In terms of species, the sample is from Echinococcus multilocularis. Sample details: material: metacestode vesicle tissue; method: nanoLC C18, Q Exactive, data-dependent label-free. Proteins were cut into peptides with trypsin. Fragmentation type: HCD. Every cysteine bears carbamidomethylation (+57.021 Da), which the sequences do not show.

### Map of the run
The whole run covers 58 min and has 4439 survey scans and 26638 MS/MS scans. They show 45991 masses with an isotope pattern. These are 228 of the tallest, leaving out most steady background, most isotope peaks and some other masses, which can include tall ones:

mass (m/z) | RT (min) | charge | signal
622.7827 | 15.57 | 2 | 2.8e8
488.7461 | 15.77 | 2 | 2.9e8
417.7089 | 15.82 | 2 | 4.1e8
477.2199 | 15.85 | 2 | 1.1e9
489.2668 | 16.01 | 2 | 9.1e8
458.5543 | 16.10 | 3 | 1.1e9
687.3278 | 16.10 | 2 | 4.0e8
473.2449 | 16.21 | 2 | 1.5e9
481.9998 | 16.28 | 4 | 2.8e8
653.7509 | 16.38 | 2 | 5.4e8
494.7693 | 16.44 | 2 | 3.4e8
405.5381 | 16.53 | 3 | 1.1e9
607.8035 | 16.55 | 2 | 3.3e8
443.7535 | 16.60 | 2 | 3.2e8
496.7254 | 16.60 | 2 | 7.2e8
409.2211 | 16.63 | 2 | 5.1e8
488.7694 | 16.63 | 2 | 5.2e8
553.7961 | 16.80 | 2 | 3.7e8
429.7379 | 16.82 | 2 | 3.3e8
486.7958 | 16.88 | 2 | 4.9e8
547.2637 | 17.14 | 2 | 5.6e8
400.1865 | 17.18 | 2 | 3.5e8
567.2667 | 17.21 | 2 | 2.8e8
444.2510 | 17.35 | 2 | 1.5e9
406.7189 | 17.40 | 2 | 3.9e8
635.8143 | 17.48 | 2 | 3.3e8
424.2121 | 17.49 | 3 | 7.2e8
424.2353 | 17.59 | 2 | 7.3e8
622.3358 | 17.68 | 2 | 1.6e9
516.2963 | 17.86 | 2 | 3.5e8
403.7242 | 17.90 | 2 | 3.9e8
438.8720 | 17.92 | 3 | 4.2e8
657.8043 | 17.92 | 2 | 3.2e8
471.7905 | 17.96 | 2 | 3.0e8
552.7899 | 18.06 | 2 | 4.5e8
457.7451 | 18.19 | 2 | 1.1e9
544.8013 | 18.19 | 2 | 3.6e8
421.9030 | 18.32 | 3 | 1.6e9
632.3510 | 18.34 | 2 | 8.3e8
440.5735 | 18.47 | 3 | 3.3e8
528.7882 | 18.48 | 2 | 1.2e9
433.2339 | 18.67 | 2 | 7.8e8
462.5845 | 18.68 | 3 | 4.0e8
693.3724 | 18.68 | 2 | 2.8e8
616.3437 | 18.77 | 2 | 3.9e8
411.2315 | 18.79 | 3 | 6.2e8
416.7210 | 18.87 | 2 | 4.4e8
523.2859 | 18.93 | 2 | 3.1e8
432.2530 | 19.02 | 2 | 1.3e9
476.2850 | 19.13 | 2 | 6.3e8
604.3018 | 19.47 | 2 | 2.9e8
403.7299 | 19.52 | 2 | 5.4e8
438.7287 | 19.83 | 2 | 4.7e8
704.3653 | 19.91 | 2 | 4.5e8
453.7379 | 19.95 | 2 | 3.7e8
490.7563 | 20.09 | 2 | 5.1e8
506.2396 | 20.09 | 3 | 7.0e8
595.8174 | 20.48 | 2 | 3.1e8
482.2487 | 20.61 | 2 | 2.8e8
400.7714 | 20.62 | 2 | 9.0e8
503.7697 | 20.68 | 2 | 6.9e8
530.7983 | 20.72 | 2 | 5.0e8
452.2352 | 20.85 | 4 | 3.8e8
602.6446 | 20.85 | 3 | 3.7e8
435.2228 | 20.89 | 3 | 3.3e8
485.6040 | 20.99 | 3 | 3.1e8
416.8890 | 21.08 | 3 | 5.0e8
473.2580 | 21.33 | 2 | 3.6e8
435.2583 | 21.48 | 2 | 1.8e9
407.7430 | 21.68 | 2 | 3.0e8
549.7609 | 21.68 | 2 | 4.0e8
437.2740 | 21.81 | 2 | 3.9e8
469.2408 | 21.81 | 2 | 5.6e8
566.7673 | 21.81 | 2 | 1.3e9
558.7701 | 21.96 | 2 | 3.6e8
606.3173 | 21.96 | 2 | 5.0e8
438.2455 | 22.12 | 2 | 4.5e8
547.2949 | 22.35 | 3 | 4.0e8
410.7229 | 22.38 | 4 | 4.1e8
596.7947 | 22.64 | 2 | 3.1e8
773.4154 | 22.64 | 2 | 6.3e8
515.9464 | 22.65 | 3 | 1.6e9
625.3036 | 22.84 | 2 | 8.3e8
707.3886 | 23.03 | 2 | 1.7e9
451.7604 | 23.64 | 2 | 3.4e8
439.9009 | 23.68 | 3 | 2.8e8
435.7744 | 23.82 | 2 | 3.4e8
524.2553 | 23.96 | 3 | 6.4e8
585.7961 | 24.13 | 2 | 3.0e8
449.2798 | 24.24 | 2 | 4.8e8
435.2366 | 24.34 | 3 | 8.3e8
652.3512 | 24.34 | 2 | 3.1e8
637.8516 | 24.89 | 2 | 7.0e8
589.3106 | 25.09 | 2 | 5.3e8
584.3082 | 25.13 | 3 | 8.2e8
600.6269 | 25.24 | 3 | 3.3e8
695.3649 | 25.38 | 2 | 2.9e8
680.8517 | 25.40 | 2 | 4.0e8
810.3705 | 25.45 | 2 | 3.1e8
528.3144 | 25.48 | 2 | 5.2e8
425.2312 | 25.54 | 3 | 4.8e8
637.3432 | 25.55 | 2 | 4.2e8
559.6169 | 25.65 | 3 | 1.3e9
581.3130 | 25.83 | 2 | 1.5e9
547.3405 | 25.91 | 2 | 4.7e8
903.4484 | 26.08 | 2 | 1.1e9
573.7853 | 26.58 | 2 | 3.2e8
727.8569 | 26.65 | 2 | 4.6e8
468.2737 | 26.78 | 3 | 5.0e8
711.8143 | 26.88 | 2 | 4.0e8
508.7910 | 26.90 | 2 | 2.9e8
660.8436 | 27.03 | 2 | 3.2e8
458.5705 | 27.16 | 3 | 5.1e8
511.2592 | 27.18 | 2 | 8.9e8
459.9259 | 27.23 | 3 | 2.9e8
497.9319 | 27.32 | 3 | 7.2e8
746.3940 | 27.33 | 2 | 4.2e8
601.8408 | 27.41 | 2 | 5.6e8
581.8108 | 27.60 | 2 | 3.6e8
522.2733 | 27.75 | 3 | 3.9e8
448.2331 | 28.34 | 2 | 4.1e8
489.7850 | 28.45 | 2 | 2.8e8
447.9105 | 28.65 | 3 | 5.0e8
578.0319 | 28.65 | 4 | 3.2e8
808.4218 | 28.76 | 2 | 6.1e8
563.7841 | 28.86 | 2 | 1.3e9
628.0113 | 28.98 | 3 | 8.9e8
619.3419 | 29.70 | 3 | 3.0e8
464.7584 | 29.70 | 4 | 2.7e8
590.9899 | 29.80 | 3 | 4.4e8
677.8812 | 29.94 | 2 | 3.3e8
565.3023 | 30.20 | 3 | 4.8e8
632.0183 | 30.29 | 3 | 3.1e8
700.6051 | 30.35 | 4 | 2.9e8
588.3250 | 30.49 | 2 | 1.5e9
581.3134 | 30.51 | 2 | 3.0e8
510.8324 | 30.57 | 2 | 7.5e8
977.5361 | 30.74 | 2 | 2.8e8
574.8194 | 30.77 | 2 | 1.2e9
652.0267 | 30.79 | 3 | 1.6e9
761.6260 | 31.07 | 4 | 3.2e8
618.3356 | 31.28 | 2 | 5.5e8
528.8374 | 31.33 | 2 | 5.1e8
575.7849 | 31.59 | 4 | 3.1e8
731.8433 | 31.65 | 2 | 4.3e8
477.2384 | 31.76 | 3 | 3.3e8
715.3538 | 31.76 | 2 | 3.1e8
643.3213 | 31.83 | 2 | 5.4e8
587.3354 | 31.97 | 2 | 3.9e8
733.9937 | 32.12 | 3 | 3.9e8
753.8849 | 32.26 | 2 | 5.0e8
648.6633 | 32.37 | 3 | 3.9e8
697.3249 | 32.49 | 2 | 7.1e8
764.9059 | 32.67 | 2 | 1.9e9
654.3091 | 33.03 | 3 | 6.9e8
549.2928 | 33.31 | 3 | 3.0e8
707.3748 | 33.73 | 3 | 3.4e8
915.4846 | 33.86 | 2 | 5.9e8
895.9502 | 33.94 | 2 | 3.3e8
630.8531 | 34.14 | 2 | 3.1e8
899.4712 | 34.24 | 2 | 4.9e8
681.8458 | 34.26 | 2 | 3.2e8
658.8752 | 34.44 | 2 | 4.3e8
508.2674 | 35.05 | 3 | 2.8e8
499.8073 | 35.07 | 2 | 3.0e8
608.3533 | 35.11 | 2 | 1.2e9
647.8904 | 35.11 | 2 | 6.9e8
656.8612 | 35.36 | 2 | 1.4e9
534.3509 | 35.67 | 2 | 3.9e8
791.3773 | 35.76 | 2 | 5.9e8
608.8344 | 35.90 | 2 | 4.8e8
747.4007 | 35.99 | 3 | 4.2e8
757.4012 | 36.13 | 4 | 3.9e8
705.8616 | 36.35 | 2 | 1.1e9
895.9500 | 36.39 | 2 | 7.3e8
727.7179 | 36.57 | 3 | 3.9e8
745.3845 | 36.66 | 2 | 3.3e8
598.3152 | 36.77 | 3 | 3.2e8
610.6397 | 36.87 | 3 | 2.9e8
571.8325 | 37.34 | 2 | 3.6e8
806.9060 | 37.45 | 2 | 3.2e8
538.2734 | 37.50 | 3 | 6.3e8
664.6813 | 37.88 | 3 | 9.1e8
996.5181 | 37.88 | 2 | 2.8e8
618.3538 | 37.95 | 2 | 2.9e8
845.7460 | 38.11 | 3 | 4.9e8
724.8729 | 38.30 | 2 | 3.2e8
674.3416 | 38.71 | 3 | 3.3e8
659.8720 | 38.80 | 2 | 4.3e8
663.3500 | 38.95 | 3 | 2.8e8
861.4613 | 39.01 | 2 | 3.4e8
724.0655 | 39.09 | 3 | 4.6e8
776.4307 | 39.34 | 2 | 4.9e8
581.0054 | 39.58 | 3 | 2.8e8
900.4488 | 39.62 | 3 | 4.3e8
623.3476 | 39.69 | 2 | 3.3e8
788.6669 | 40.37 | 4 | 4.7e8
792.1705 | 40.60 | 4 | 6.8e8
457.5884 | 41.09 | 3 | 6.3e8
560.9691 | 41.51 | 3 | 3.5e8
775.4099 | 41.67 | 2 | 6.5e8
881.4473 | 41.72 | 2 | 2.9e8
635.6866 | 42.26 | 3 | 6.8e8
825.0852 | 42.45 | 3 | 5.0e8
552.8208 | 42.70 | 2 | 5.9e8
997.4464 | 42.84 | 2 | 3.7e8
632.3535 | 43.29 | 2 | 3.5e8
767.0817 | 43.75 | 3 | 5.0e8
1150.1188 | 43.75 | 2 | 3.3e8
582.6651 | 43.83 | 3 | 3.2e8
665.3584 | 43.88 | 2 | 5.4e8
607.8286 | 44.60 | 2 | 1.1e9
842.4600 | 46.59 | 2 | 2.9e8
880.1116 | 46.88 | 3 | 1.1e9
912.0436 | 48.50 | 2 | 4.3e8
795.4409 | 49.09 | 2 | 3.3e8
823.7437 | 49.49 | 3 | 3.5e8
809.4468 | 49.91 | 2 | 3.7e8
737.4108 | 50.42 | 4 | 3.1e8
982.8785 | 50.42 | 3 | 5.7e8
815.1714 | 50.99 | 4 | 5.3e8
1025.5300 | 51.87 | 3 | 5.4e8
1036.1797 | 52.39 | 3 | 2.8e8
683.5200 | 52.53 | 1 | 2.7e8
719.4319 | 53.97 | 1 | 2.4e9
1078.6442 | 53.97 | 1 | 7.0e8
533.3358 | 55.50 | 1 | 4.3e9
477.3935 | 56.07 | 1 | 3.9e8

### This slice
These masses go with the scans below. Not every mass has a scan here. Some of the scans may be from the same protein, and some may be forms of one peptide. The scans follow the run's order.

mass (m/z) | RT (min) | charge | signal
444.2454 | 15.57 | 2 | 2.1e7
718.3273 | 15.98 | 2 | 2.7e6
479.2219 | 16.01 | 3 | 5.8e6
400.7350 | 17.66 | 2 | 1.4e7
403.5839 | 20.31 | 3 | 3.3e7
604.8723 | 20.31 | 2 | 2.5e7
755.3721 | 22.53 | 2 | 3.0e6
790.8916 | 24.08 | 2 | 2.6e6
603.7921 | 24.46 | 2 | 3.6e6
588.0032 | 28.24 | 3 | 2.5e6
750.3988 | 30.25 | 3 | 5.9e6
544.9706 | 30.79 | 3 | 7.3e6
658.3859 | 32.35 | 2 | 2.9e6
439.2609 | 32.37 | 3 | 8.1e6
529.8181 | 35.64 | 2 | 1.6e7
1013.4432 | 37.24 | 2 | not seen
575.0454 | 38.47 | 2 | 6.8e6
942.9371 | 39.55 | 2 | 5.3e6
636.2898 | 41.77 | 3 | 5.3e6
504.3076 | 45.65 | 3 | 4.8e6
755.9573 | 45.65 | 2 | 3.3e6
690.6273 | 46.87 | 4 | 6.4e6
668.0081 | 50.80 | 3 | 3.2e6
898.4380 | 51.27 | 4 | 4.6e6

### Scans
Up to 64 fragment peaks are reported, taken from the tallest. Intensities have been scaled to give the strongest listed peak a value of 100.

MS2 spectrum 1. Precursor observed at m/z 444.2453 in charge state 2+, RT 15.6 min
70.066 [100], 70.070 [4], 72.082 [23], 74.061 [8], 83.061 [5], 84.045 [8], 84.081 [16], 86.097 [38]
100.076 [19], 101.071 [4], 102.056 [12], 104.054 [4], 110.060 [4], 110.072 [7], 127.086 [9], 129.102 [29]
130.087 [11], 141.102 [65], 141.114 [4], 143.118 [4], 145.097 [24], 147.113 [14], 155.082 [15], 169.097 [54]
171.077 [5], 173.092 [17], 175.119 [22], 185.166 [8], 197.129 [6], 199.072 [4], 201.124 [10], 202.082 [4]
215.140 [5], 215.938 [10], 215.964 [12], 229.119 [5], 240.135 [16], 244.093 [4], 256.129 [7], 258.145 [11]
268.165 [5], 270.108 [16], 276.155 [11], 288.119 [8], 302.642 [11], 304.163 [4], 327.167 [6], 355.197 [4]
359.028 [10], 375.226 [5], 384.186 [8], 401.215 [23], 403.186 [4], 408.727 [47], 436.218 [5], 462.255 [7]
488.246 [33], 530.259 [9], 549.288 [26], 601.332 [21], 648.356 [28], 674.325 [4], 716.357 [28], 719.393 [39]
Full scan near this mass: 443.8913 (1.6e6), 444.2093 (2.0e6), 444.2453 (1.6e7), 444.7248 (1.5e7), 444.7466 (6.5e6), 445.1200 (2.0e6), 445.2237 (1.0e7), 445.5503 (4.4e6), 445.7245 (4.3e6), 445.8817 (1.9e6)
Assigned peaks:
- y1 +K, 147.113
- y2 +E, 276.155
- y3 +V, 375.226
- y4 +S, 462.255
- y5 +S, 549.288
- y6 +V, 648.356
- y7 +A, 719.393
- y8 2+ +P, 408.727
- b2 +AP, 169.097
- b3 +A, 240.135
- y1-H2O, 129.102
- y1-NH3, 130.087
- y2-H2O, 258.145
- a2, 141.102
- int VE-CO, 201.124
- int VE, 229.119
- int PAV, 268.165
- int PAVS, 355.197
- imm. P, 70.066
- imm. V, 72.082
- imm. E-H2O, 84.045
- imm. K-NH3, 84.081
- imm. E, 102.056
Best match: APAVSSVEK (high)
Protein: Histone H1 delta (EmuJ_000906000, A0A068YGE6)

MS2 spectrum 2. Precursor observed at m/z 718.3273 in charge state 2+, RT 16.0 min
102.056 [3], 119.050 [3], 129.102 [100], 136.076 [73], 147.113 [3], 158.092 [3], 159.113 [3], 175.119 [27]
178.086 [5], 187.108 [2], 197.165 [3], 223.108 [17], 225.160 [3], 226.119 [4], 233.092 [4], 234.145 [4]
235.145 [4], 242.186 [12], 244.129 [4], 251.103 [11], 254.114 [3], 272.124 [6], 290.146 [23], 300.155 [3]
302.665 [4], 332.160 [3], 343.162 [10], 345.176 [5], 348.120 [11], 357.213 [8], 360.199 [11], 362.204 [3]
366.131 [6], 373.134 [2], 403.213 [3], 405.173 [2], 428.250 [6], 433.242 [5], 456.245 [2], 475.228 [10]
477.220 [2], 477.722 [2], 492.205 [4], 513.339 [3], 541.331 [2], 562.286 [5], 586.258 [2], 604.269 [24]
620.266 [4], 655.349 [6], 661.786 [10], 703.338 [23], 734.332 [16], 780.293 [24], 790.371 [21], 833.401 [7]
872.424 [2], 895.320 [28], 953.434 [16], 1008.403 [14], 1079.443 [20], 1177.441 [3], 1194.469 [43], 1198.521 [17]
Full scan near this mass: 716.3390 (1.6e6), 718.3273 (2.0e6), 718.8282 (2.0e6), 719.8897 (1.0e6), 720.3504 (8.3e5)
Assigned peaks:
- y1 +R, 175.119
- y2 +D, 290.146
- y3 +D, 405.173
- y4 +S, 492.205
- y5 +Q, 620.266
- y6 +C, 780.293
- y7 +D, 895.320
- y8 +I, 1008.403
- y9 +A, 1079.443
- y10 +D, 1194.469
- y11 2+ +K, 661.786
- b2 +LK, 242.186
- b3 +D, 357.213
- b4 +A, 428.250
- b5 +I, 541.331
- y1-NH3, 158.092
- y10-NH3, 1177.441
- b2-NH3, 225.160
- a5, 513.339
- int DAI, 300.155
Best match: LKDAIDCQSDDR (high)
Protein: Eukaryotic translation initiation factor 3 subunit E (A0A068Y1Y4)

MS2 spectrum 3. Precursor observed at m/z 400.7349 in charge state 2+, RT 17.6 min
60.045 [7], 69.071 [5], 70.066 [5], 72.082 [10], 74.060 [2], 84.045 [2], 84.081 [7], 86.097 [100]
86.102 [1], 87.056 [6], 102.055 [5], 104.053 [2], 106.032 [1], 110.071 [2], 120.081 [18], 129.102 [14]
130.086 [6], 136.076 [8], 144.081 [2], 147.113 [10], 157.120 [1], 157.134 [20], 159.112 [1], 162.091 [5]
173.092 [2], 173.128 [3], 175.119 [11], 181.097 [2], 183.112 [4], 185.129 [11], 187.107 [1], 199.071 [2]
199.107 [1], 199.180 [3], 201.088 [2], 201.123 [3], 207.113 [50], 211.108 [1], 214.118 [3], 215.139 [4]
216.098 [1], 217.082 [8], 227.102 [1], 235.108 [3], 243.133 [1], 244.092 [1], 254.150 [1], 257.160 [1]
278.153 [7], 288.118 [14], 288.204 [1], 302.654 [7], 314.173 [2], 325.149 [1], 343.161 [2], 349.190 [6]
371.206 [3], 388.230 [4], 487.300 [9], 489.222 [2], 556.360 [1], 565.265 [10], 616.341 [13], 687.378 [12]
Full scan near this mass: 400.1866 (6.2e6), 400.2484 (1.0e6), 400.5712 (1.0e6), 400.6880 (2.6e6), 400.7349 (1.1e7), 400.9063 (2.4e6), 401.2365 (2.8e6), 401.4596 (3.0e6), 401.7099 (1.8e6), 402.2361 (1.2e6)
Assigned peaks:
- y1 +R, 175.119
- y3 +NV, 388.230
- y4 +V, 487.300
- y5 +E, 616.341
- y6 +A, 687.378
- b2 +IA, 185.129
- b3 +E, 314.173
- y2-NH3, 257.160
- y3-NH3, 371.206
- a2, 157.134
- int AE-CO, 173.092
- int AE, 201.088
- int VN, 214.118
- int EVN-H2O, 325.149
- int EVN, 343.161
- imm. V, 72.082
- imm. E-H2O, 84.045
- imm. L/I, 86.097
- imm. N, 87.056
- imm. E, 102.055
Best match: IAEVNVR (high)
Protein: Histone H1 delta (EmuJ_000906000, A0A068YGE6)

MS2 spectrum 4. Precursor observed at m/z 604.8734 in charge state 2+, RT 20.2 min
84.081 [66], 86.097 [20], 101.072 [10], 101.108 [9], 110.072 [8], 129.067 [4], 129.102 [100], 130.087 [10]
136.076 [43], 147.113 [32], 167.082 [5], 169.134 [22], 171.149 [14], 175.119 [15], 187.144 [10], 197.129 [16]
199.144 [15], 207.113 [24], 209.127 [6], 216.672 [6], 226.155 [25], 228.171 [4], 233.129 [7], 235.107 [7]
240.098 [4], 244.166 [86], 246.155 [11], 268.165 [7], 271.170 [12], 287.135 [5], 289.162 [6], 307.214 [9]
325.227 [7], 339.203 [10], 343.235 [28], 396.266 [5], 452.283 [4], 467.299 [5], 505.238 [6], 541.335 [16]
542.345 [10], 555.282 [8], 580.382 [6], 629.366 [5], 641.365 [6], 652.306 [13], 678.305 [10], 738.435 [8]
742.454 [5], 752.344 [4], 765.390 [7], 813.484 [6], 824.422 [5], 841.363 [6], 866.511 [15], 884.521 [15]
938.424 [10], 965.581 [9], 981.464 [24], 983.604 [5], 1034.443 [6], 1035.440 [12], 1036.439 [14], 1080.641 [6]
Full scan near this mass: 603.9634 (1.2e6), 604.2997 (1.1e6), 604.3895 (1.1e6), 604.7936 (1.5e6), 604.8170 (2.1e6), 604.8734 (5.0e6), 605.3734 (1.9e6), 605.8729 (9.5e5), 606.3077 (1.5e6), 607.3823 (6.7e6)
Assigned peaks:
- y1 +K, 147.113
- y2 +P, 244.166
- y3 +V, 343.235
- y6 +SAQ, 629.366
- y7 +I, 742.454
- y8 +A, 813.484
- y9 +A, 884.521
- y10 +V, 983.604
- y11 +P, 1080.641
- b2 +KP, 226.155
- b3 +V, 325.227
- b4 +A, 396.266
- b5 +A, 467.299
- b6 +I, 580.382
- b9 +SAQ, 866.511
- b10 +V, 965.581
- y1-H2O, 129.102
- y1-NH3, 130.087
- b2-NH3, 209.127
- b3-H2O, 307.214
- a1, 101.108
- int PVA, 268.165
- int SAQ, 287.135
- int PVAA, 339.203
- imm. K-NH3, 84.081
- imm. L/I, 86.097
- imm. Q, 101.072
Best match: KPVAAISAQVPK (high)
Protein: Histone H1 delta (EmuJ_000906000, A0A068YGE6)

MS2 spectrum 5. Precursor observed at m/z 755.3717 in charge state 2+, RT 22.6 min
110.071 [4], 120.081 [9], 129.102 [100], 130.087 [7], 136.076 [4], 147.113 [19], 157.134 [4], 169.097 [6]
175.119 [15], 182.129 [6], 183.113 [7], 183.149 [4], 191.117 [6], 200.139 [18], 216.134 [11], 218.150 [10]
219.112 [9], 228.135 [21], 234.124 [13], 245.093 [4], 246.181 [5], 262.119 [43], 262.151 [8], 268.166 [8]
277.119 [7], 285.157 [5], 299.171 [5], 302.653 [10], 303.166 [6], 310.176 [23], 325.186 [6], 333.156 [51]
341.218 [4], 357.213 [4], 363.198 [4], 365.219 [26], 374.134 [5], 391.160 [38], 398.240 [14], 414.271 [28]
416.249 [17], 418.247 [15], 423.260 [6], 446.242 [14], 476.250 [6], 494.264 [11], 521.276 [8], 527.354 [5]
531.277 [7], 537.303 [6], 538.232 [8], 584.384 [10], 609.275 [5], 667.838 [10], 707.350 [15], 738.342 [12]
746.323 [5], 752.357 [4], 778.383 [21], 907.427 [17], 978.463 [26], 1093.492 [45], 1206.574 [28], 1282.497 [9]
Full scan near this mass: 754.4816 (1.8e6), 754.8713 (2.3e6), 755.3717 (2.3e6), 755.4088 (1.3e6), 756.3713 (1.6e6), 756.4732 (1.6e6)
Assigned peaks:
- y1 +R, 175.119
- y2 +S, 262.151
- y3 +T, 363.198
- y6 +WSA, 707.350
- y7 +A, 778.383
- y8 +E, 907.427
- y9 +A, 978.463
- y10 +D, 1093.492
- y11 +L, 1206.574
- y12 2+ +K, 667.838
- b3 +SSK, 303.166
- b4 +L, 416.249
- b5 +D, 531.277
- b3-H2O, 285.157
- b4-H2O, 398.240
- int KLD, 357.213
Best match: SSKLDAEAWSATSR via the M+1 peak (high)
Protein: Eukaryotic translation initiation factor 3 subunit E (A0A068Y1Y4)

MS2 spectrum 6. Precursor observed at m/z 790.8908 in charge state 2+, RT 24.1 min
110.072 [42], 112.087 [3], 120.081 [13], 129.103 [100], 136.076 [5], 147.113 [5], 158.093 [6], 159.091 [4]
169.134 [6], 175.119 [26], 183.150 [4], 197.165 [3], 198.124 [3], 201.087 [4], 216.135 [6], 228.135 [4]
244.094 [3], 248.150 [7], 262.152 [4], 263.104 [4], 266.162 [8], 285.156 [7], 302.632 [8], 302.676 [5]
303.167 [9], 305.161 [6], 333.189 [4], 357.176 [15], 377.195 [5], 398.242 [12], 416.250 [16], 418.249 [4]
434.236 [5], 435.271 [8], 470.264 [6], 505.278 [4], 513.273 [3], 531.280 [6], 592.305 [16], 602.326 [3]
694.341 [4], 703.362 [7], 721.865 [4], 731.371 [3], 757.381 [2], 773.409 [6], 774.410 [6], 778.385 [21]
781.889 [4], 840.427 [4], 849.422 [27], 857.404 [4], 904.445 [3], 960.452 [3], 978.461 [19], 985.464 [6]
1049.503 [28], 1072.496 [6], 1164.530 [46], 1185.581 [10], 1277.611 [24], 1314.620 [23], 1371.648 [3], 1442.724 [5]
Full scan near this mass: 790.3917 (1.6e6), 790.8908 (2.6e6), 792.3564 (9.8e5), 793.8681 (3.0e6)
Assigned peaks:
- y3 +SRA, 333.189
- y4 +T, 434.236
- y5 +A, 505.278
- y6 +S, 592.305
- y7 +W, 778.385
- y8 +A, 849.422
- y9 +E, 978.461
- y10 +A, 1049.503
- y11 +D, 1164.530
- y12 +L, 1277.611
- y13 2+ +K, 703.362
- b3 +SSK, 303.167
- b4 +L, 416.250
- b5 +D, 531.280
- y9-H2O, 960.452
- b3-H2O, 285.156
- b4-H2O, 398.242
- b5-H2O, 513.273
- b7-H2O 2+, 357.176
- int SK-H2O, 198.124
- int AE, 201.087
- int SK, 216.135
- imm. R-NH3, 112.087
- imm. W, 159.091
Best match: SSKLDAEAWSATSRA via the M+1 peak (high)
Protein: Eukaryotic translation initiation factor 3 subunit E (A0A068Y1Y4)

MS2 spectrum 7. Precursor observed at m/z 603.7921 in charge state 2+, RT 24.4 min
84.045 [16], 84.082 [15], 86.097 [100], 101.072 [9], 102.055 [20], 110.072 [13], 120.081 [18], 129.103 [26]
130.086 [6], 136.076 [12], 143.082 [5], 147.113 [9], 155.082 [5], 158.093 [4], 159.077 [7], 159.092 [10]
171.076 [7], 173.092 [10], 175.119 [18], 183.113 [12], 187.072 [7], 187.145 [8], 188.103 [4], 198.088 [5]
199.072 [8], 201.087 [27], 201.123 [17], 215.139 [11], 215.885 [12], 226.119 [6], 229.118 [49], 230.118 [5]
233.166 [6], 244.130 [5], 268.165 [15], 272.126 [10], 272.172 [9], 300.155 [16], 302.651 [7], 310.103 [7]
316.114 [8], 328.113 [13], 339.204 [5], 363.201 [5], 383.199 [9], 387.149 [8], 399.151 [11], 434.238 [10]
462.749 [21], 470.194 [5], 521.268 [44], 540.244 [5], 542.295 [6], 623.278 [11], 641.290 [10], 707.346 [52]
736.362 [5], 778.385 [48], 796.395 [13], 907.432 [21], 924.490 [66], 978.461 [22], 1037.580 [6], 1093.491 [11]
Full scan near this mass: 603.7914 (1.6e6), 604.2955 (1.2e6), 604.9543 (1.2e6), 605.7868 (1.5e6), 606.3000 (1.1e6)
Assigned peaks:
- y1 +R, 175.119
- y3 +TS, 363.201
- y4 +A, 434.238
- y5 +S, 521.268
- y6 +W, 707.346
- y7 +A, 778.385
- y8 +E, 907.432
- y9 +A, 978.461
- y10 +D, 1093.491
- b2 +LD, 229.118
- b3 +A, 300.155
- y1-NH3, 158.093
- a2, 201.123
- int AT-H2O, 155.082
- int SA, 159.077
- int AT, 173.092
- int DA, 187.072
- int AE, 201.087
- int AEA, 272.126
- int DAE, 316.114
- int DAEA, 387.149
- imm. E-H2O, 84.045
- imm. L/I, 86.097
- imm. E, 102.055
- imm. W, 159.092
Best match: LDAEAWSATSR (high)
Protein: Eukaryotic translation initiation factor 3 subunit E (A0A068Y1Y4)

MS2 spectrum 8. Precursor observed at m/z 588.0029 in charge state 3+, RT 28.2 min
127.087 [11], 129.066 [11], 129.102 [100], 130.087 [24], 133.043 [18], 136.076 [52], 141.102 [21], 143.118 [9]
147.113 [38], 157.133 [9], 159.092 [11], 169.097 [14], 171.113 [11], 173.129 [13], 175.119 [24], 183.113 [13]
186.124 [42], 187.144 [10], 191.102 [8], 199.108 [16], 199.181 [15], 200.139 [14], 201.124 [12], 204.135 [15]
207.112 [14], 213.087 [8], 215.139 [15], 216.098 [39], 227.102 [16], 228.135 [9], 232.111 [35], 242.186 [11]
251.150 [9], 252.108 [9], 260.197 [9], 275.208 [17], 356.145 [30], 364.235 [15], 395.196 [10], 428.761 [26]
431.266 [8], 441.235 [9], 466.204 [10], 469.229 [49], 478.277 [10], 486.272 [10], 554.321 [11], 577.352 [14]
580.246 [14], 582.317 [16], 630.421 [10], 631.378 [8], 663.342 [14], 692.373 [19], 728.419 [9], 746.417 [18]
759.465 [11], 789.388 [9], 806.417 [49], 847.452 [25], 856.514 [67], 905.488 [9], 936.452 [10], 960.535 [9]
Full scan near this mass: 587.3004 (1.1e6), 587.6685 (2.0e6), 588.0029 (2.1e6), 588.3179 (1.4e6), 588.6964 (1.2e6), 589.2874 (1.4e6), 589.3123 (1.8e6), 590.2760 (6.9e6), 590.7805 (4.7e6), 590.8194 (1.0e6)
Assigned peaks:
- y1 +K, 147.113
- y2 +K, 275.208
- y5 +ELI, 630.421
- y6 +E, 759.465
- y7 +P, 856.514
- y7 2+, 428.761
- b3 +LLH, 364.235
- b4 +N, 478.277
- b5 +V, 577.352
- b6 +D, 692.373
- b7 +N, 806.417
- b8 +V, 905.488
- y1-H2O, 129.102
- y1-NH3, 130.087
- b7-NH3, 789.388
- b7-NH3 2+, 395.196
- a2, 199.181
- int PEE, 356.145
- int HNVD, 466.204
- int PEEL, 469.229
- int PEELI, 582.317
Best match: LLHNVDNVPEELIKK via the M+1 peak (high)
Protein: Eukaryotic translation initiation factor 3 subunit E (A0A068Y1Y4)

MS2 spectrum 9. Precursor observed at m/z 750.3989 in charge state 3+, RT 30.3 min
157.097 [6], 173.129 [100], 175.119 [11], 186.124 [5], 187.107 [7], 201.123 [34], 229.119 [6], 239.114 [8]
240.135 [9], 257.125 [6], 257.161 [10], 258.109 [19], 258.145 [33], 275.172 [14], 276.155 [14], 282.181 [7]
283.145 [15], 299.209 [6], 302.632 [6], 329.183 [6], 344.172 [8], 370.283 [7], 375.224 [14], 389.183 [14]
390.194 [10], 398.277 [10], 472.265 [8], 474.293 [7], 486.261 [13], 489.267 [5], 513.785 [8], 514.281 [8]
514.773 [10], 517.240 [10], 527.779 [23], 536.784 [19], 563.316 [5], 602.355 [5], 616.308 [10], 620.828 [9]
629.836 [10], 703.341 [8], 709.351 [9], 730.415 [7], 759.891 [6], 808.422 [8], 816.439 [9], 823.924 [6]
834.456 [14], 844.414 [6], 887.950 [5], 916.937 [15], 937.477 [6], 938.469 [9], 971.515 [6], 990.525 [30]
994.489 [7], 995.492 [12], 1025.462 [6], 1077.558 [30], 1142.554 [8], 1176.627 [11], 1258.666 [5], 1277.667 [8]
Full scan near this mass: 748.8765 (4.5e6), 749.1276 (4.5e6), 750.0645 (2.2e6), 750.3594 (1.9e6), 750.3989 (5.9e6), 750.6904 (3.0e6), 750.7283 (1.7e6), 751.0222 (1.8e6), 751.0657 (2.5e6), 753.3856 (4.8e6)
Assigned peaks:
- y2 +EK, 276.155
- y3 +V, 375.224
- y4 +V, 474.293
- y5 +Q, 602.355
- y6 +Q, 730.415
- y8 +PY, 990.525
- y9 +S, 1077.558
- y10 +V, 1176.627
- y11 +T, 1277.667
- b2 +KG, 186.124
- b3 +L, 299.209
- b4 +V, 398.277
- b8, 834.456
- b9 +H, 971.515
- b9 2+, 486.261
- b10 2+ +T, 536.784
- b12 +VS, 1258.666
- b12 2+, 629.836
- b14 2+ +PY, 759.891
- b15 2+ +Q, 823.924
- b16 2+ +Q, 887.950
- y2-H2O, 258.145
- b3-NH3, 282.181
- b8-H2O, 816.439
- b10-H2O 2+, 527.779
- b12-H2O 2+, 620.828
- a4, 370.283
- int TV-CO, 173.129
- int VS, 187.107
- int TV, 201.123
- int VE, 229.119
- int TH, 239.114
- int QQ, 257.125
- int PYQ, 389.183
- int PYQQ, 517.240
- int PYQQV, 616.308
Best match: KGLVFMGTHTVSPYQQVVEK via the M+1 peak (high)
Protein: Eukaryotic translation initiation factor 3 subunit E (A0A068Y1Y4)

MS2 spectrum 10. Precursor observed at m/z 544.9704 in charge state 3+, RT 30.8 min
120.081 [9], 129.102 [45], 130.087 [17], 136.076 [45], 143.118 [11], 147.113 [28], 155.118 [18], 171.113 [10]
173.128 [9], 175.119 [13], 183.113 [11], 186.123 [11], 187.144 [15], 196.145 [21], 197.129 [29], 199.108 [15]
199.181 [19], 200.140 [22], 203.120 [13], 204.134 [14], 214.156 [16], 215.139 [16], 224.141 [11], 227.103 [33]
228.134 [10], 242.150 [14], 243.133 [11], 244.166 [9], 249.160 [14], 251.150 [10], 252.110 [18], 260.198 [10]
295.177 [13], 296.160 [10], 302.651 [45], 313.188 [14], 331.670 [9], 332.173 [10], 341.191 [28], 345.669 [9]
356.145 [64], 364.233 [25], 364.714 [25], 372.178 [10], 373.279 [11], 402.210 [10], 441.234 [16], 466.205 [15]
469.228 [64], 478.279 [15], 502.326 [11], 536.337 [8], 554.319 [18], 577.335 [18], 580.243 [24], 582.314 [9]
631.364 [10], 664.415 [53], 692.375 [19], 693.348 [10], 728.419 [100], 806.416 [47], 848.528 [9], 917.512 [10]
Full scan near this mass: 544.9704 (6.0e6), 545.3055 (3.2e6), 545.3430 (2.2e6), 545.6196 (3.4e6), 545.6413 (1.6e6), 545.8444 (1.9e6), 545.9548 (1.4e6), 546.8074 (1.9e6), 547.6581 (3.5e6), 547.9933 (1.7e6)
Assigned peaks:
- y1 +K, 147.113
- y2 +I, 260.198
- y3 +L, 373.279
- y3 2+, 187.144
- y4 +E, 502.326
- y5 +E, 631.364
- y6 +P, 728.419
- y6 2+, 364.714
- b3 +LLH, 364.233
- b4 +N, 478.279
- b6 +VD, 692.375
- b7 +N, 806.416
- y1-H2O, 129.102
- y1-NH3, 130.087
- a2, 199.181
- int PEE, 356.145
- int EEL, 372.178
- int HNVD, 466.205
- int PEEL, 469.228
- int PEELI, 582.314
Best match: LLHNVDNVPEELIK (high)
Protein: Eukaryotic translation initiation factor 3 subunit E (A0A068Y1Y4)

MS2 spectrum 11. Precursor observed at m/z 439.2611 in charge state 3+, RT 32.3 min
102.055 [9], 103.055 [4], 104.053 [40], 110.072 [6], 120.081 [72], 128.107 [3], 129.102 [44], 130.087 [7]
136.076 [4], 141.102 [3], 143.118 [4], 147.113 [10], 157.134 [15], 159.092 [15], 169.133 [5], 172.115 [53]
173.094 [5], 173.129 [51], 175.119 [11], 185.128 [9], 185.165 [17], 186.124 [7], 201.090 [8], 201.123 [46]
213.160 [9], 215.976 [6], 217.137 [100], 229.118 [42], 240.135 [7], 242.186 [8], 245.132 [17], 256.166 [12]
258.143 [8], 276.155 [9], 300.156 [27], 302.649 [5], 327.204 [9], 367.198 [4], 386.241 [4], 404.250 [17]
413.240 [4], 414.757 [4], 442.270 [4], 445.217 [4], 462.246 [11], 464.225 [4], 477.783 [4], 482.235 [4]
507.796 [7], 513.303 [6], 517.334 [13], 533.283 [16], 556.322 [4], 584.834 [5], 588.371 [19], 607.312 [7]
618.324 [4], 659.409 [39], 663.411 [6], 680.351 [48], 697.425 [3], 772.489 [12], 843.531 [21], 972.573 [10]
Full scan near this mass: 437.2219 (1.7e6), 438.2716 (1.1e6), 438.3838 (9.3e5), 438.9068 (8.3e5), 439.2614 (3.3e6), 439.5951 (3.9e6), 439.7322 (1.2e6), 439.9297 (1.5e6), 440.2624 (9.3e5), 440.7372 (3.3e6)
Assigned peaks:
- y1 +K, 147.113
- y2 +E, 276.155
- y3 +K, 404.250
- y4 +L, 517.334
- y5 +A, 588.371
- y6 +A, 659.409
- y7 +I, 772.489
- y8 +A, 843.531
- y9 +E, 972.573
- b2 +MI, 245.132
- y1-H2O, 129.102
- y1-NH3, 130.087
- y2-H2O, 258.143
- y3-H2O, 386.241
- y9-H2O 2+, 477.783
- a2, 217.137
- int AIA, 256.166
- int VEA, 300.156
- int AIAA, 327.204
- int IVEA, 413.240
- imm. E, 102.055
- imm. M, 104.053
Best match: MIVEAIAALKEK (high)
Protein: Histone H1 delta (EmuJ_000906000, A0A068YGE6)

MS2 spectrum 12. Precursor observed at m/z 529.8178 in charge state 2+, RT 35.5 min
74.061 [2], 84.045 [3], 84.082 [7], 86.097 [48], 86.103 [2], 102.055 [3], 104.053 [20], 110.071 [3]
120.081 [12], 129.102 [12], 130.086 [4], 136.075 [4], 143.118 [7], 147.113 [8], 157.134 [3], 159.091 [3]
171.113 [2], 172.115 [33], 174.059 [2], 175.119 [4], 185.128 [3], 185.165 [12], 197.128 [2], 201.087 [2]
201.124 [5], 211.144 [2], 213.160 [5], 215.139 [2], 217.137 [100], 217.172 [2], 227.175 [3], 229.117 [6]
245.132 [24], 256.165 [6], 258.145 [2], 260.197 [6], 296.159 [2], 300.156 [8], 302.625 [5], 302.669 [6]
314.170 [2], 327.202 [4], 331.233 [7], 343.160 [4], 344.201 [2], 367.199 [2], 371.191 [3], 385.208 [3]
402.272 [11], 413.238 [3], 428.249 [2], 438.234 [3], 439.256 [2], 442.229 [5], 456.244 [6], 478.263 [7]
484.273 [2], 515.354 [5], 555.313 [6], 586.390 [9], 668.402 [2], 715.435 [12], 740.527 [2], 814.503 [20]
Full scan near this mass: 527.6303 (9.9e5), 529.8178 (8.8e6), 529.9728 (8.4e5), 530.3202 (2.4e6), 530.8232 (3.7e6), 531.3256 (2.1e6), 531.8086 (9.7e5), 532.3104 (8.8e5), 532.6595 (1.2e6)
Compared with scan 11, the neutral mass is about 257.14 Da lighter. The peaks in common include that scan's b2 and y1. Moved by the same mass: scan 11's y4 to 260.197 (y2 here), y5 to 331.233 (y3 here), y6 to 402.272 (y4 here), y7 to 515.354 (y5 here), y8 to 586.390 (y6 here).
Assigned peaks:
- y1 +K, 147.113
- y2 +L, 260.197
- y3 +A, 331.233
- y4 +A, 402.272
- y5 +I, 515.354
- y6 +A, 586.390
- y7 +E, 715.435
- y8 +V, 814.503
- b2 +MI, 245.132
- b3 +V, 344.201
- y1-H2O, 129.102
- y1-NH3, 130.086
- a2, 217.137
- int AI-CO, 157.134
- int AI, 185.128
- int IV-CO, 185.165
- int EA, 201.087
- int VE-CO, 201.124
- int IV, 213.160
- int VE, 229.117
- int AIA, 256.165
- int EAI-H2O, 296.159
- int VEA, 300.156
- int EAI, 314.170
- int AIAA, 327.202
- int EAIA, 385.208
- int IVEA, 413.238
- imm. E-H2O, 84.045
- imm. K-NH3, 84.082
- imm. L/I, 86.097
- imm. E, 102.055
- imm. M, 104.053
Best match: MIVEAIAALK (high)
Protein: Histone H1 delta (EmuJ_000906000, A0A068YGE6)

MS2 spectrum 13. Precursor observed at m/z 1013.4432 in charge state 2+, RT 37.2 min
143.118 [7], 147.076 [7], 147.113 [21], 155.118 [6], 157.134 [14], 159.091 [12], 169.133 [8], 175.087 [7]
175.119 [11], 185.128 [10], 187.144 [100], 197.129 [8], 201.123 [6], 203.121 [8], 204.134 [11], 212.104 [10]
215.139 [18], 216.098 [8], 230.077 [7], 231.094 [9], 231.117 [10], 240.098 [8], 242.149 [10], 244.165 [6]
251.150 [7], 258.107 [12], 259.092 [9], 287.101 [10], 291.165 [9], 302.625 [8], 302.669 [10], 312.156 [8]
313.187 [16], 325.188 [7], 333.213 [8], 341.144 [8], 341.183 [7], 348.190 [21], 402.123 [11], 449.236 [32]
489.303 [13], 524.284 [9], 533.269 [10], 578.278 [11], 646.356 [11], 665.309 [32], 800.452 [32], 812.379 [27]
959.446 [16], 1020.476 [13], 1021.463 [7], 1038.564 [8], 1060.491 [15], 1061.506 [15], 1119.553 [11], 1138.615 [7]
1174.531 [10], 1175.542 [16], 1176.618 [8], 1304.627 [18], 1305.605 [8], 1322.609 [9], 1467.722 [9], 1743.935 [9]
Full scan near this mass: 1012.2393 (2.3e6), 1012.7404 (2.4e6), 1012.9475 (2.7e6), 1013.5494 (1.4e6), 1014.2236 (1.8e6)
Assigned peaks: no ion series assigned
Best match: unknown

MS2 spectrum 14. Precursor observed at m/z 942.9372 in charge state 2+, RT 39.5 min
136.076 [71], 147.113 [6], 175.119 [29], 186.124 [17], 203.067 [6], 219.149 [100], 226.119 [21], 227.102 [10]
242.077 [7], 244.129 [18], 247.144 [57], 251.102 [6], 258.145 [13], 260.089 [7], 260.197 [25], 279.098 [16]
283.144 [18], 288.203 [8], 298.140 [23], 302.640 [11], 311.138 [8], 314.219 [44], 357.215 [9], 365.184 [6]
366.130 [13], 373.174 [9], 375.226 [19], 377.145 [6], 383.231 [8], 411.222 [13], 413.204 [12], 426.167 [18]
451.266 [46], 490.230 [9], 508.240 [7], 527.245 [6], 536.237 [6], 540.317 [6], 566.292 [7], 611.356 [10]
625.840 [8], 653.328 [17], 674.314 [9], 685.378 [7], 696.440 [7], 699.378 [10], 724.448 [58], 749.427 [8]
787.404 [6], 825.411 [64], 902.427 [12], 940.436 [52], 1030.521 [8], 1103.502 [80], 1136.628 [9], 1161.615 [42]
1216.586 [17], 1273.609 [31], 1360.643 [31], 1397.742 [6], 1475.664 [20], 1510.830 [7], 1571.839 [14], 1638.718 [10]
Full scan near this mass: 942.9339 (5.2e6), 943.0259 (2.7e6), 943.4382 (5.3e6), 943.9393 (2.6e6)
Assigned peaks:
- y1 +R, 175.119
- y2 +L, 288.203
- y3 +Y, 451.266
- y4 +D, 566.292
- y5 +S, 653.328
- y7 +TA, 825.411
- y8 +D, 940.436
- y9 +Y, 1103.502
- y10 +L, 1216.586
- y11 +G, 1273.609
- y12 +S, 1360.643
- y13 +D, 1475.664
- y14 +Y, 1638.718
- b2 +VF, 247.144
- a2, 219.149
- int DS, 203.067
- int DSG-H2O, 242.077
- int YD-CO, 251.102
- int SGL, 258.145
- int DSG, 260.089
- int YD, 279.098
- int FY-CO, 283.144
- int FY, 311.138
- int YDS, 366.130
- int DSGL, 373.174
- int FYD, 426.167
- imm. Y, 136.076
Best match: VFYDSGLYDTASDYLR (high)
Protein: Eukaryotic translation initiation factor 3 subunit E (A0A068Y1Y4)

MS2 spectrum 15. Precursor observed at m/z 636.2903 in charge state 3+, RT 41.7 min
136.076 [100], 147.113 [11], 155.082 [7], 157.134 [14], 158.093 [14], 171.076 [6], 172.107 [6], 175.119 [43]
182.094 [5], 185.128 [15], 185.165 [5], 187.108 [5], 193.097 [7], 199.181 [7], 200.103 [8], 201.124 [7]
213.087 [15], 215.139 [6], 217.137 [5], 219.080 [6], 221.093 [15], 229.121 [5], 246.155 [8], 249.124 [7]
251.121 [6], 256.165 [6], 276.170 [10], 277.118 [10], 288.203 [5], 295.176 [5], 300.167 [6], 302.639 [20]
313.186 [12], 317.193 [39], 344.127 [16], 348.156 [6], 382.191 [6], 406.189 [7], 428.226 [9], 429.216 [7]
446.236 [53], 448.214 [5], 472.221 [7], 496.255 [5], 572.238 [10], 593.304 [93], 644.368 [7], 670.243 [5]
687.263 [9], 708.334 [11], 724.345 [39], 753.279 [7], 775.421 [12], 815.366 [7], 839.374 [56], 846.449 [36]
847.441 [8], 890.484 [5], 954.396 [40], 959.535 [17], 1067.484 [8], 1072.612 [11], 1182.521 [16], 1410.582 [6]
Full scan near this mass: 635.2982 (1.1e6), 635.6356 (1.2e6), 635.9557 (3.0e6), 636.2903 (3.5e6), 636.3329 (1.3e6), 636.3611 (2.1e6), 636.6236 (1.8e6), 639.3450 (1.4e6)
Assigned peaks:
- y1 +R, 175.119
- y2 +A, 246.155
- y3 +A, 317.193
- y4 +E, 446.236
- y6 +MF, 724.345
- y8 +DD, 954.396
- b2 +YG, 221.093
- b4 +FK, 496.255
- b5 +P, 593.304
- b6 +D, 708.334
- b7 +M, 839.374
- b9 +LD, 1067.484
- b10 +D, 1182.521
- y1-NH3, 158.093
- y3-NH3, 300.167
- y4-H2O, 428.226
- a2, 193.097
- int PD, 213.087
- int FE-CO, 249.124
- int FK, 276.170
- int FE, 277.118
- int PDM, 344.127
- int FEA, 348.156
- int KPDM, 472.221
- int PDMLD, 572.238
- int PDMLDD, 687.263
- imm. Y, 136.076
Best match: YGFKPDMLDDMFEAAR via the M+1 peak (high)
Protein: Eukaryotic translation initiation factor 3 subunit E (A0A068Y1Y4)

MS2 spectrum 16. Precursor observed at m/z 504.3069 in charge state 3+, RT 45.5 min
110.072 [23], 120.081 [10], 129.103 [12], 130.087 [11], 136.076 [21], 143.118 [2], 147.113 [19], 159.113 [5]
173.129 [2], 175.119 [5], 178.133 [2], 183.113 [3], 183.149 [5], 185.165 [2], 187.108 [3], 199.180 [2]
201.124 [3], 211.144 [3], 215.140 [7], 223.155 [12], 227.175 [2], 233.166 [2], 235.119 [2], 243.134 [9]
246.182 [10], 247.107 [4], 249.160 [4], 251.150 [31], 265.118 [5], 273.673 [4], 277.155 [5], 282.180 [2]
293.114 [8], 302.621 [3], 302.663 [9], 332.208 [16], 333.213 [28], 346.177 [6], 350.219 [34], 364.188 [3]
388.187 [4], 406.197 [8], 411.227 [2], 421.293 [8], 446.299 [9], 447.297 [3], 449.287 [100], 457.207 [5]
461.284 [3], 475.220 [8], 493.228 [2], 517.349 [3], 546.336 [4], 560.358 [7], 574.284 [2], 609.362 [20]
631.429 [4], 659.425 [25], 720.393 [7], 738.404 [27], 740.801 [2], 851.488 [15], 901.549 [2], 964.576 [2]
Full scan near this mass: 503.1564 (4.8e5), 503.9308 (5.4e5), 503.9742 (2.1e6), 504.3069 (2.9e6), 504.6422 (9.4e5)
Assigned peaks:
- y1 +K, 147.113
- y2 +V, 246.182
- y3 +S, 333.213
- y4 +L, 446.299
- y5 +Y, 609.362
- y6 +E, 738.404
- y7 +L, 851.488
- y8 +L, 964.576
- b2 +HL, 251.150
- b3 +V, 350.219
- b4 +V, 449.287
- b5 +P, 546.336
- b5 2+, 273.673
- b6 +L, 659.425
- b8 +LE, 901.549
- y1-H2O, 129.103
- y1-NH3, 130.087
- y4-NH3 2+, 215.140
- y6-H2O, 720.393
- b3-H2O, 332.208
- a2, 223.155
- a4, 421.293
- a6, 631.429
- int SV-CO, 159.113
- int LS-CO, 173.129
- int LS-H2O, 183.113
- int PL-CO, 183.149
- int SV, 187.108
- int LL-CO, 199.180
- int LS, 201.124
- int PL, 211.144
- int LL, 227.175
- int LE, 243.134
- int YL-CO, 249.160
- int EY-CO, 265.118
- int YL, 277.155
- int EY, 293.114
- int YLS-H2O, 346.177
- int YLS, 364.188
- int LEY-H2O, 388.187
- int LEY, 406.197
- int EYLS, 493.228
- imm. H, 110.072
- imm. Y, 136.076
Best match: HLVVPLLEYLSVK via the M+1 peak (high)
Protein: Eukaryotic translation initiation factor 3 subunit E (A0A068Y1Y4)

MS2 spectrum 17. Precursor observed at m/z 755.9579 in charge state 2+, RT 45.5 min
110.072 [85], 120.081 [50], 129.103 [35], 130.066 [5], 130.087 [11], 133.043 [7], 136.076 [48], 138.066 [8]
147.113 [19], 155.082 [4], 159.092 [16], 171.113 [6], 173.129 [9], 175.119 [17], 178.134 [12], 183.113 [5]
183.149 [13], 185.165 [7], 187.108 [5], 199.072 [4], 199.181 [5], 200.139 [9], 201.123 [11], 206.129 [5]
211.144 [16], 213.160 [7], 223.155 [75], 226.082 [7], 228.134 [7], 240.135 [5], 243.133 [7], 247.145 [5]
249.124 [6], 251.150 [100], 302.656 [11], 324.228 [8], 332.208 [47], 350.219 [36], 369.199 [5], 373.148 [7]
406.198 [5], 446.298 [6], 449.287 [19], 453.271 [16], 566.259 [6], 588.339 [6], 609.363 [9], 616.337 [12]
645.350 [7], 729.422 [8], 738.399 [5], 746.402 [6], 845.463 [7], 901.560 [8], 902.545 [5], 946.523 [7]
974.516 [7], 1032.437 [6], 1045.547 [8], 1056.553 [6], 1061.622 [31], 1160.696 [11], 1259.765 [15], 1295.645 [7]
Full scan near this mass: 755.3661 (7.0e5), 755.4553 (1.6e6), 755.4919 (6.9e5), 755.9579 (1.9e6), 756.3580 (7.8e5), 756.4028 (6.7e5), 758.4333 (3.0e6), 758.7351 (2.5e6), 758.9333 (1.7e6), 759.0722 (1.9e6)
Assigned peaks:
- y1 +K, 147.113
- y4 +LSV, 446.298
- y5 +Y, 609.363
- y6 +E, 738.399
- y9 +PLL, 1061.622
- y10 +V, 1160.696
- y11 +V, 1259.765
- b2 +HL, 251.150
- b3 +V, 350.219
- b4 +V, 449.287
- b8, 901.560
- y1-H2O, 129.103
- y1-NH3, 130.087
- b3-H2O, 332.208
- a2, 223.155
- int LS-CO, 173.129
- int LS-H2O, 183.113
- int PL-CO, 183.149
- int LV-CO, 185.165
- int SV, 187.108
- int LS, 201.123
- int PL, 211.144
- int LV, 213.160
- int LE, 243.133
- int PLL, 324.228
- int LEY, 406.198
- int PLLE, 453.271
- int PLLEY, 616.337
- int PLLEYL, 729.422
- imm. H, 110.072
- imm. Y, 136.076
Best match: HLVVPLLEYLSVK via the M+1 peak (high)
Protein: Eukaryotic translation initiation factor 3 subunit E (A0A068Y1Y4)

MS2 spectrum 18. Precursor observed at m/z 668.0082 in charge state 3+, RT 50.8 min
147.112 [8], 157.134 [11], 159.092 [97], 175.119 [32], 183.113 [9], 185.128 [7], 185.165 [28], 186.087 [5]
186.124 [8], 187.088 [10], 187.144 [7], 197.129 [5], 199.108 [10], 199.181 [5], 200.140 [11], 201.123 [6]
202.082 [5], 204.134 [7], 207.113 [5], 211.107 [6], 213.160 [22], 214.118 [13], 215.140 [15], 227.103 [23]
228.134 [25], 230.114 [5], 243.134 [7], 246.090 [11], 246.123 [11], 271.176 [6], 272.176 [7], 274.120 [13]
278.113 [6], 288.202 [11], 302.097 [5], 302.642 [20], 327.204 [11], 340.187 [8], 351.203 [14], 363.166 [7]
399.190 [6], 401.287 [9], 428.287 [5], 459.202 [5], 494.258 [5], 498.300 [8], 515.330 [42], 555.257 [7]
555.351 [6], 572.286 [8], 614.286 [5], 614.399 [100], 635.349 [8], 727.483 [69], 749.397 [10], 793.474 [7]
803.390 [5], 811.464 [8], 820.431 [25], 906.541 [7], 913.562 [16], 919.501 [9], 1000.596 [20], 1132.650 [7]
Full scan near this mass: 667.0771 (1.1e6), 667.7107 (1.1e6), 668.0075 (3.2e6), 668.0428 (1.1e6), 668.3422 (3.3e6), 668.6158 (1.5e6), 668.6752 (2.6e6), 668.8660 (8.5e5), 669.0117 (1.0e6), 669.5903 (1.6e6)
Assigned peaks:
- y1 +R, 175.119
- y2 +I, 288.202
- y3 +L, 401.287
- y4 +N, 515.330
- y5 +V, 614.399
- y6 +I, 727.483
- y7 +W, 913.562
- y8 +S, 1000.596
- b2 +LN, 228.134
- b5 +MNV, 572.286
- y2-NH3, 271.176
- y4-NH3, 498.300
- b2-NH3, 211.107
- b5-NH3, 555.257
- a2, 200.140
- int IV-CO, 185.165
- int NV-CO, 186.124
- int IV, 213.160
- int NV, 214.118
- int NM, 246.090
- int SW-CO, 246.123
- int SW, 274.120
- int DDA, 302.097
- int IVN, 327.204
- int NMNV, 459.202
- imm. W, 159.092
Best match: LNMNVDDAESWIVNLIR (high)
Protein: Eukaryotic translation initiation factor 3 subunit E (A0A068Y1Y4)

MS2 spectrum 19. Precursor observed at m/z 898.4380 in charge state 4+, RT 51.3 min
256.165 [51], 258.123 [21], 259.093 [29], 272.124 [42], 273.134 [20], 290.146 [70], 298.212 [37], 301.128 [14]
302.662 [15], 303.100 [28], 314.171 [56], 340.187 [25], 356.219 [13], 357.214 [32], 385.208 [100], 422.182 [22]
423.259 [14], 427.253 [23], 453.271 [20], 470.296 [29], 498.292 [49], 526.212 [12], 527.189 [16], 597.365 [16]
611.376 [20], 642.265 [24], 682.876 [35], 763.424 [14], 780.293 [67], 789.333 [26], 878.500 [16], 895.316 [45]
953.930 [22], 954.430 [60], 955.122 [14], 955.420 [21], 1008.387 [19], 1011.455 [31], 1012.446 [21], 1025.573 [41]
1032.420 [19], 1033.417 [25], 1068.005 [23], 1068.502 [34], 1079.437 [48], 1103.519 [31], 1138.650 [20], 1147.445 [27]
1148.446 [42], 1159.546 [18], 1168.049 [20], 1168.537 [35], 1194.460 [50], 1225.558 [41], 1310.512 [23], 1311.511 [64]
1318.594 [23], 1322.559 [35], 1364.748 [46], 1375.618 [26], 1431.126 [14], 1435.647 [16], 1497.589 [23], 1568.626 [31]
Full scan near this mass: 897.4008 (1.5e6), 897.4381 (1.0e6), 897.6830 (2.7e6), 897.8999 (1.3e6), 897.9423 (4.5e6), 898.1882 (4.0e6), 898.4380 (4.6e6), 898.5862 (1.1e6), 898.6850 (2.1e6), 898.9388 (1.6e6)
Assigned peaks:
- y2 +DR, 290.146
- y6, 780.293
- y7 +D, 895.316
- y8 +I, 1008.387
- y9 +A, 1079.437
- y10 +D, 1194.460
- y11 +K, 1322.559
- y12 +L, 1435.647
- y16 2+, 953.930
- y17 2+ +D, 1011.455
- y18 2+ +L, 1068.005
- y19 2+ +A, 1103.519
- y20 2+ +E, 1168.049
- y21 2+ +D, 1225.558
- y22 2+ +W, 1318.594
- y23 2+ +N, 1375.618
- y27 3+, 1068.502
- b3 +LAA, 256.165
- b4 +E, 385.208
- b5 +I, 498.292
- b6 +L, 611.376
- y20-NH3 2+, 1159.546
- y24-NH3 2+, 1431.126
- a4, 357.214
- a5, 470.296
- int AAE, 272.124
- int NW-CO, 273.134
- int NW, 301.128
- int AEI, 314.171
- int EIL, 356.219
- int AEIL, 427.253
- y16 2+ M+1, 954.430
Best match: LAAEILVQNWDEALDDVEKLKDAIDCQSDDR via the M+3 peak (high)
Protein: Eukaryotic translation initiation factor 3 subunit E (A0A068Y1Y4)

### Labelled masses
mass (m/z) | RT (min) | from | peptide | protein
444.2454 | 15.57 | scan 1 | APAVSSVEK | Histone H1 delta (A0A068YGE6)
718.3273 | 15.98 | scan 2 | LKDAIDCQSDDR | Eukaryotic translation initiation factor 3 subunit E (A0A068Y1Y4)
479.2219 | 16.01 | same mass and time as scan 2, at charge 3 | LKDAIDCQSDDR | Eukaryotic translation initiation factor 3 subunit E (A0A068Y1Y4)
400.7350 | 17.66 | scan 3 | IAEVNVR | Histone H1 delta (A0A068YGE6)
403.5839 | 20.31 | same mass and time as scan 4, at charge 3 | KPVAAISAQVPK | Histone H1 delta (A0A068YGE6)
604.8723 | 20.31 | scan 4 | KPVAAISAQVPK | Histone H1 delta (A0A068YGE6)
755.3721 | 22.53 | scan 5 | SSKLDAEAWSATSR via the M+1 peak | Eukaryotic translation initiation factor 3 subunit E (A0A068Y1Y4)
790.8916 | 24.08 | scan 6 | SSKLDAEAWSATSRA via the M+1 peak | Eukaryotic translation initiation factor 3 subunit E (A0A068Y1Y4)
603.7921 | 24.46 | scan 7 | LDAEAWSATSR | Eukaryotic translation initiation factor 3 subunit E (A0A068Y1Y4)
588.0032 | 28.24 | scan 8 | LLHNVDNVPEELIKK via the M+1 peak | Eukaryotic translation initiation factor 3 subunit E (A0A068Y1Y4)
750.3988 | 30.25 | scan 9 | KGLVFMGTHTVSPYQQVVEK via the M+1 peak | Eukaryotic translation initiation factor 3 subunit E (A0A068Y1Y4)
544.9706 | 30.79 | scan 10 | LLHNVDNVPEELIK | Eukaryotic translation initiation factor 3 subunit E (A0A068Y1Y4)
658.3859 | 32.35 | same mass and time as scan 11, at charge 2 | MIVEAIAALKEK | Histone H1 delta (A0A068YGE6)
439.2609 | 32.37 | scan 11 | MIVEAIAALKEK | Histone H1 delta (A0A068YGE6)
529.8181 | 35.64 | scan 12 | MIVEAIAALK | Histone H1 delta (A0A068YGE6)
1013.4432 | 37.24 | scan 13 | no label | -
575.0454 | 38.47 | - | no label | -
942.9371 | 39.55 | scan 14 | VFYDSGLYDTASDYLR | Eukaryotic translation initiation factor 3 subunit E (A0A068Y1Y4)
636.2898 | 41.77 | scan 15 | YGFKPDMLDDMFEAAR via the M+1 peak | Eukaryotic translation initiation factor 3 subunit E (A0A068Y1Y4)
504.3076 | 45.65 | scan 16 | HLVVPLLEYLSVK via the M+1 peak | Eukaryotic translation initiation factor 3 subunit E (A0A068Y1Y4)
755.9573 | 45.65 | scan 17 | HLVVPLLEYLSVK via the M+1 peak | Eukaryotic translation initiation factor 3 subunit E (A0A068Y1Y4)
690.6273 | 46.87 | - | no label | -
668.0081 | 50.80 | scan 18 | LNMNVDDAESWIVNLIR | Eukaryotic translation initiation factor 3 subunit E (A0A068Y1Y4)
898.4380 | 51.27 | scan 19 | LAAEILVQNWDEALDDVEKLKDAIDCQSDDR via the M+3 peak | Eukaryotic translation initiation factor 3 subunit E (A0A068Y1Y4)

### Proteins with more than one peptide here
- Scans 1, 3, 4, 11 and 12: 5 peptides of Histone H1 delta (EmuJ_000906000, A0A068YGE6). These scans cover residues 28-39, 61-67, 100-108 and 126-137 of its 192 residues.
- Scans 2, 5, 6, 7, 8, 9, 10, 14, 15, 16, 17, 18 and 19: 12 peptides of Eukaryotic translation initiation factor 3 subunit E (A0A068Y1Y4). These scans cover residues 17-29, 60-74, 121-152, 173-203, 366-382, 394-413 and 430-444 of its 444 residues.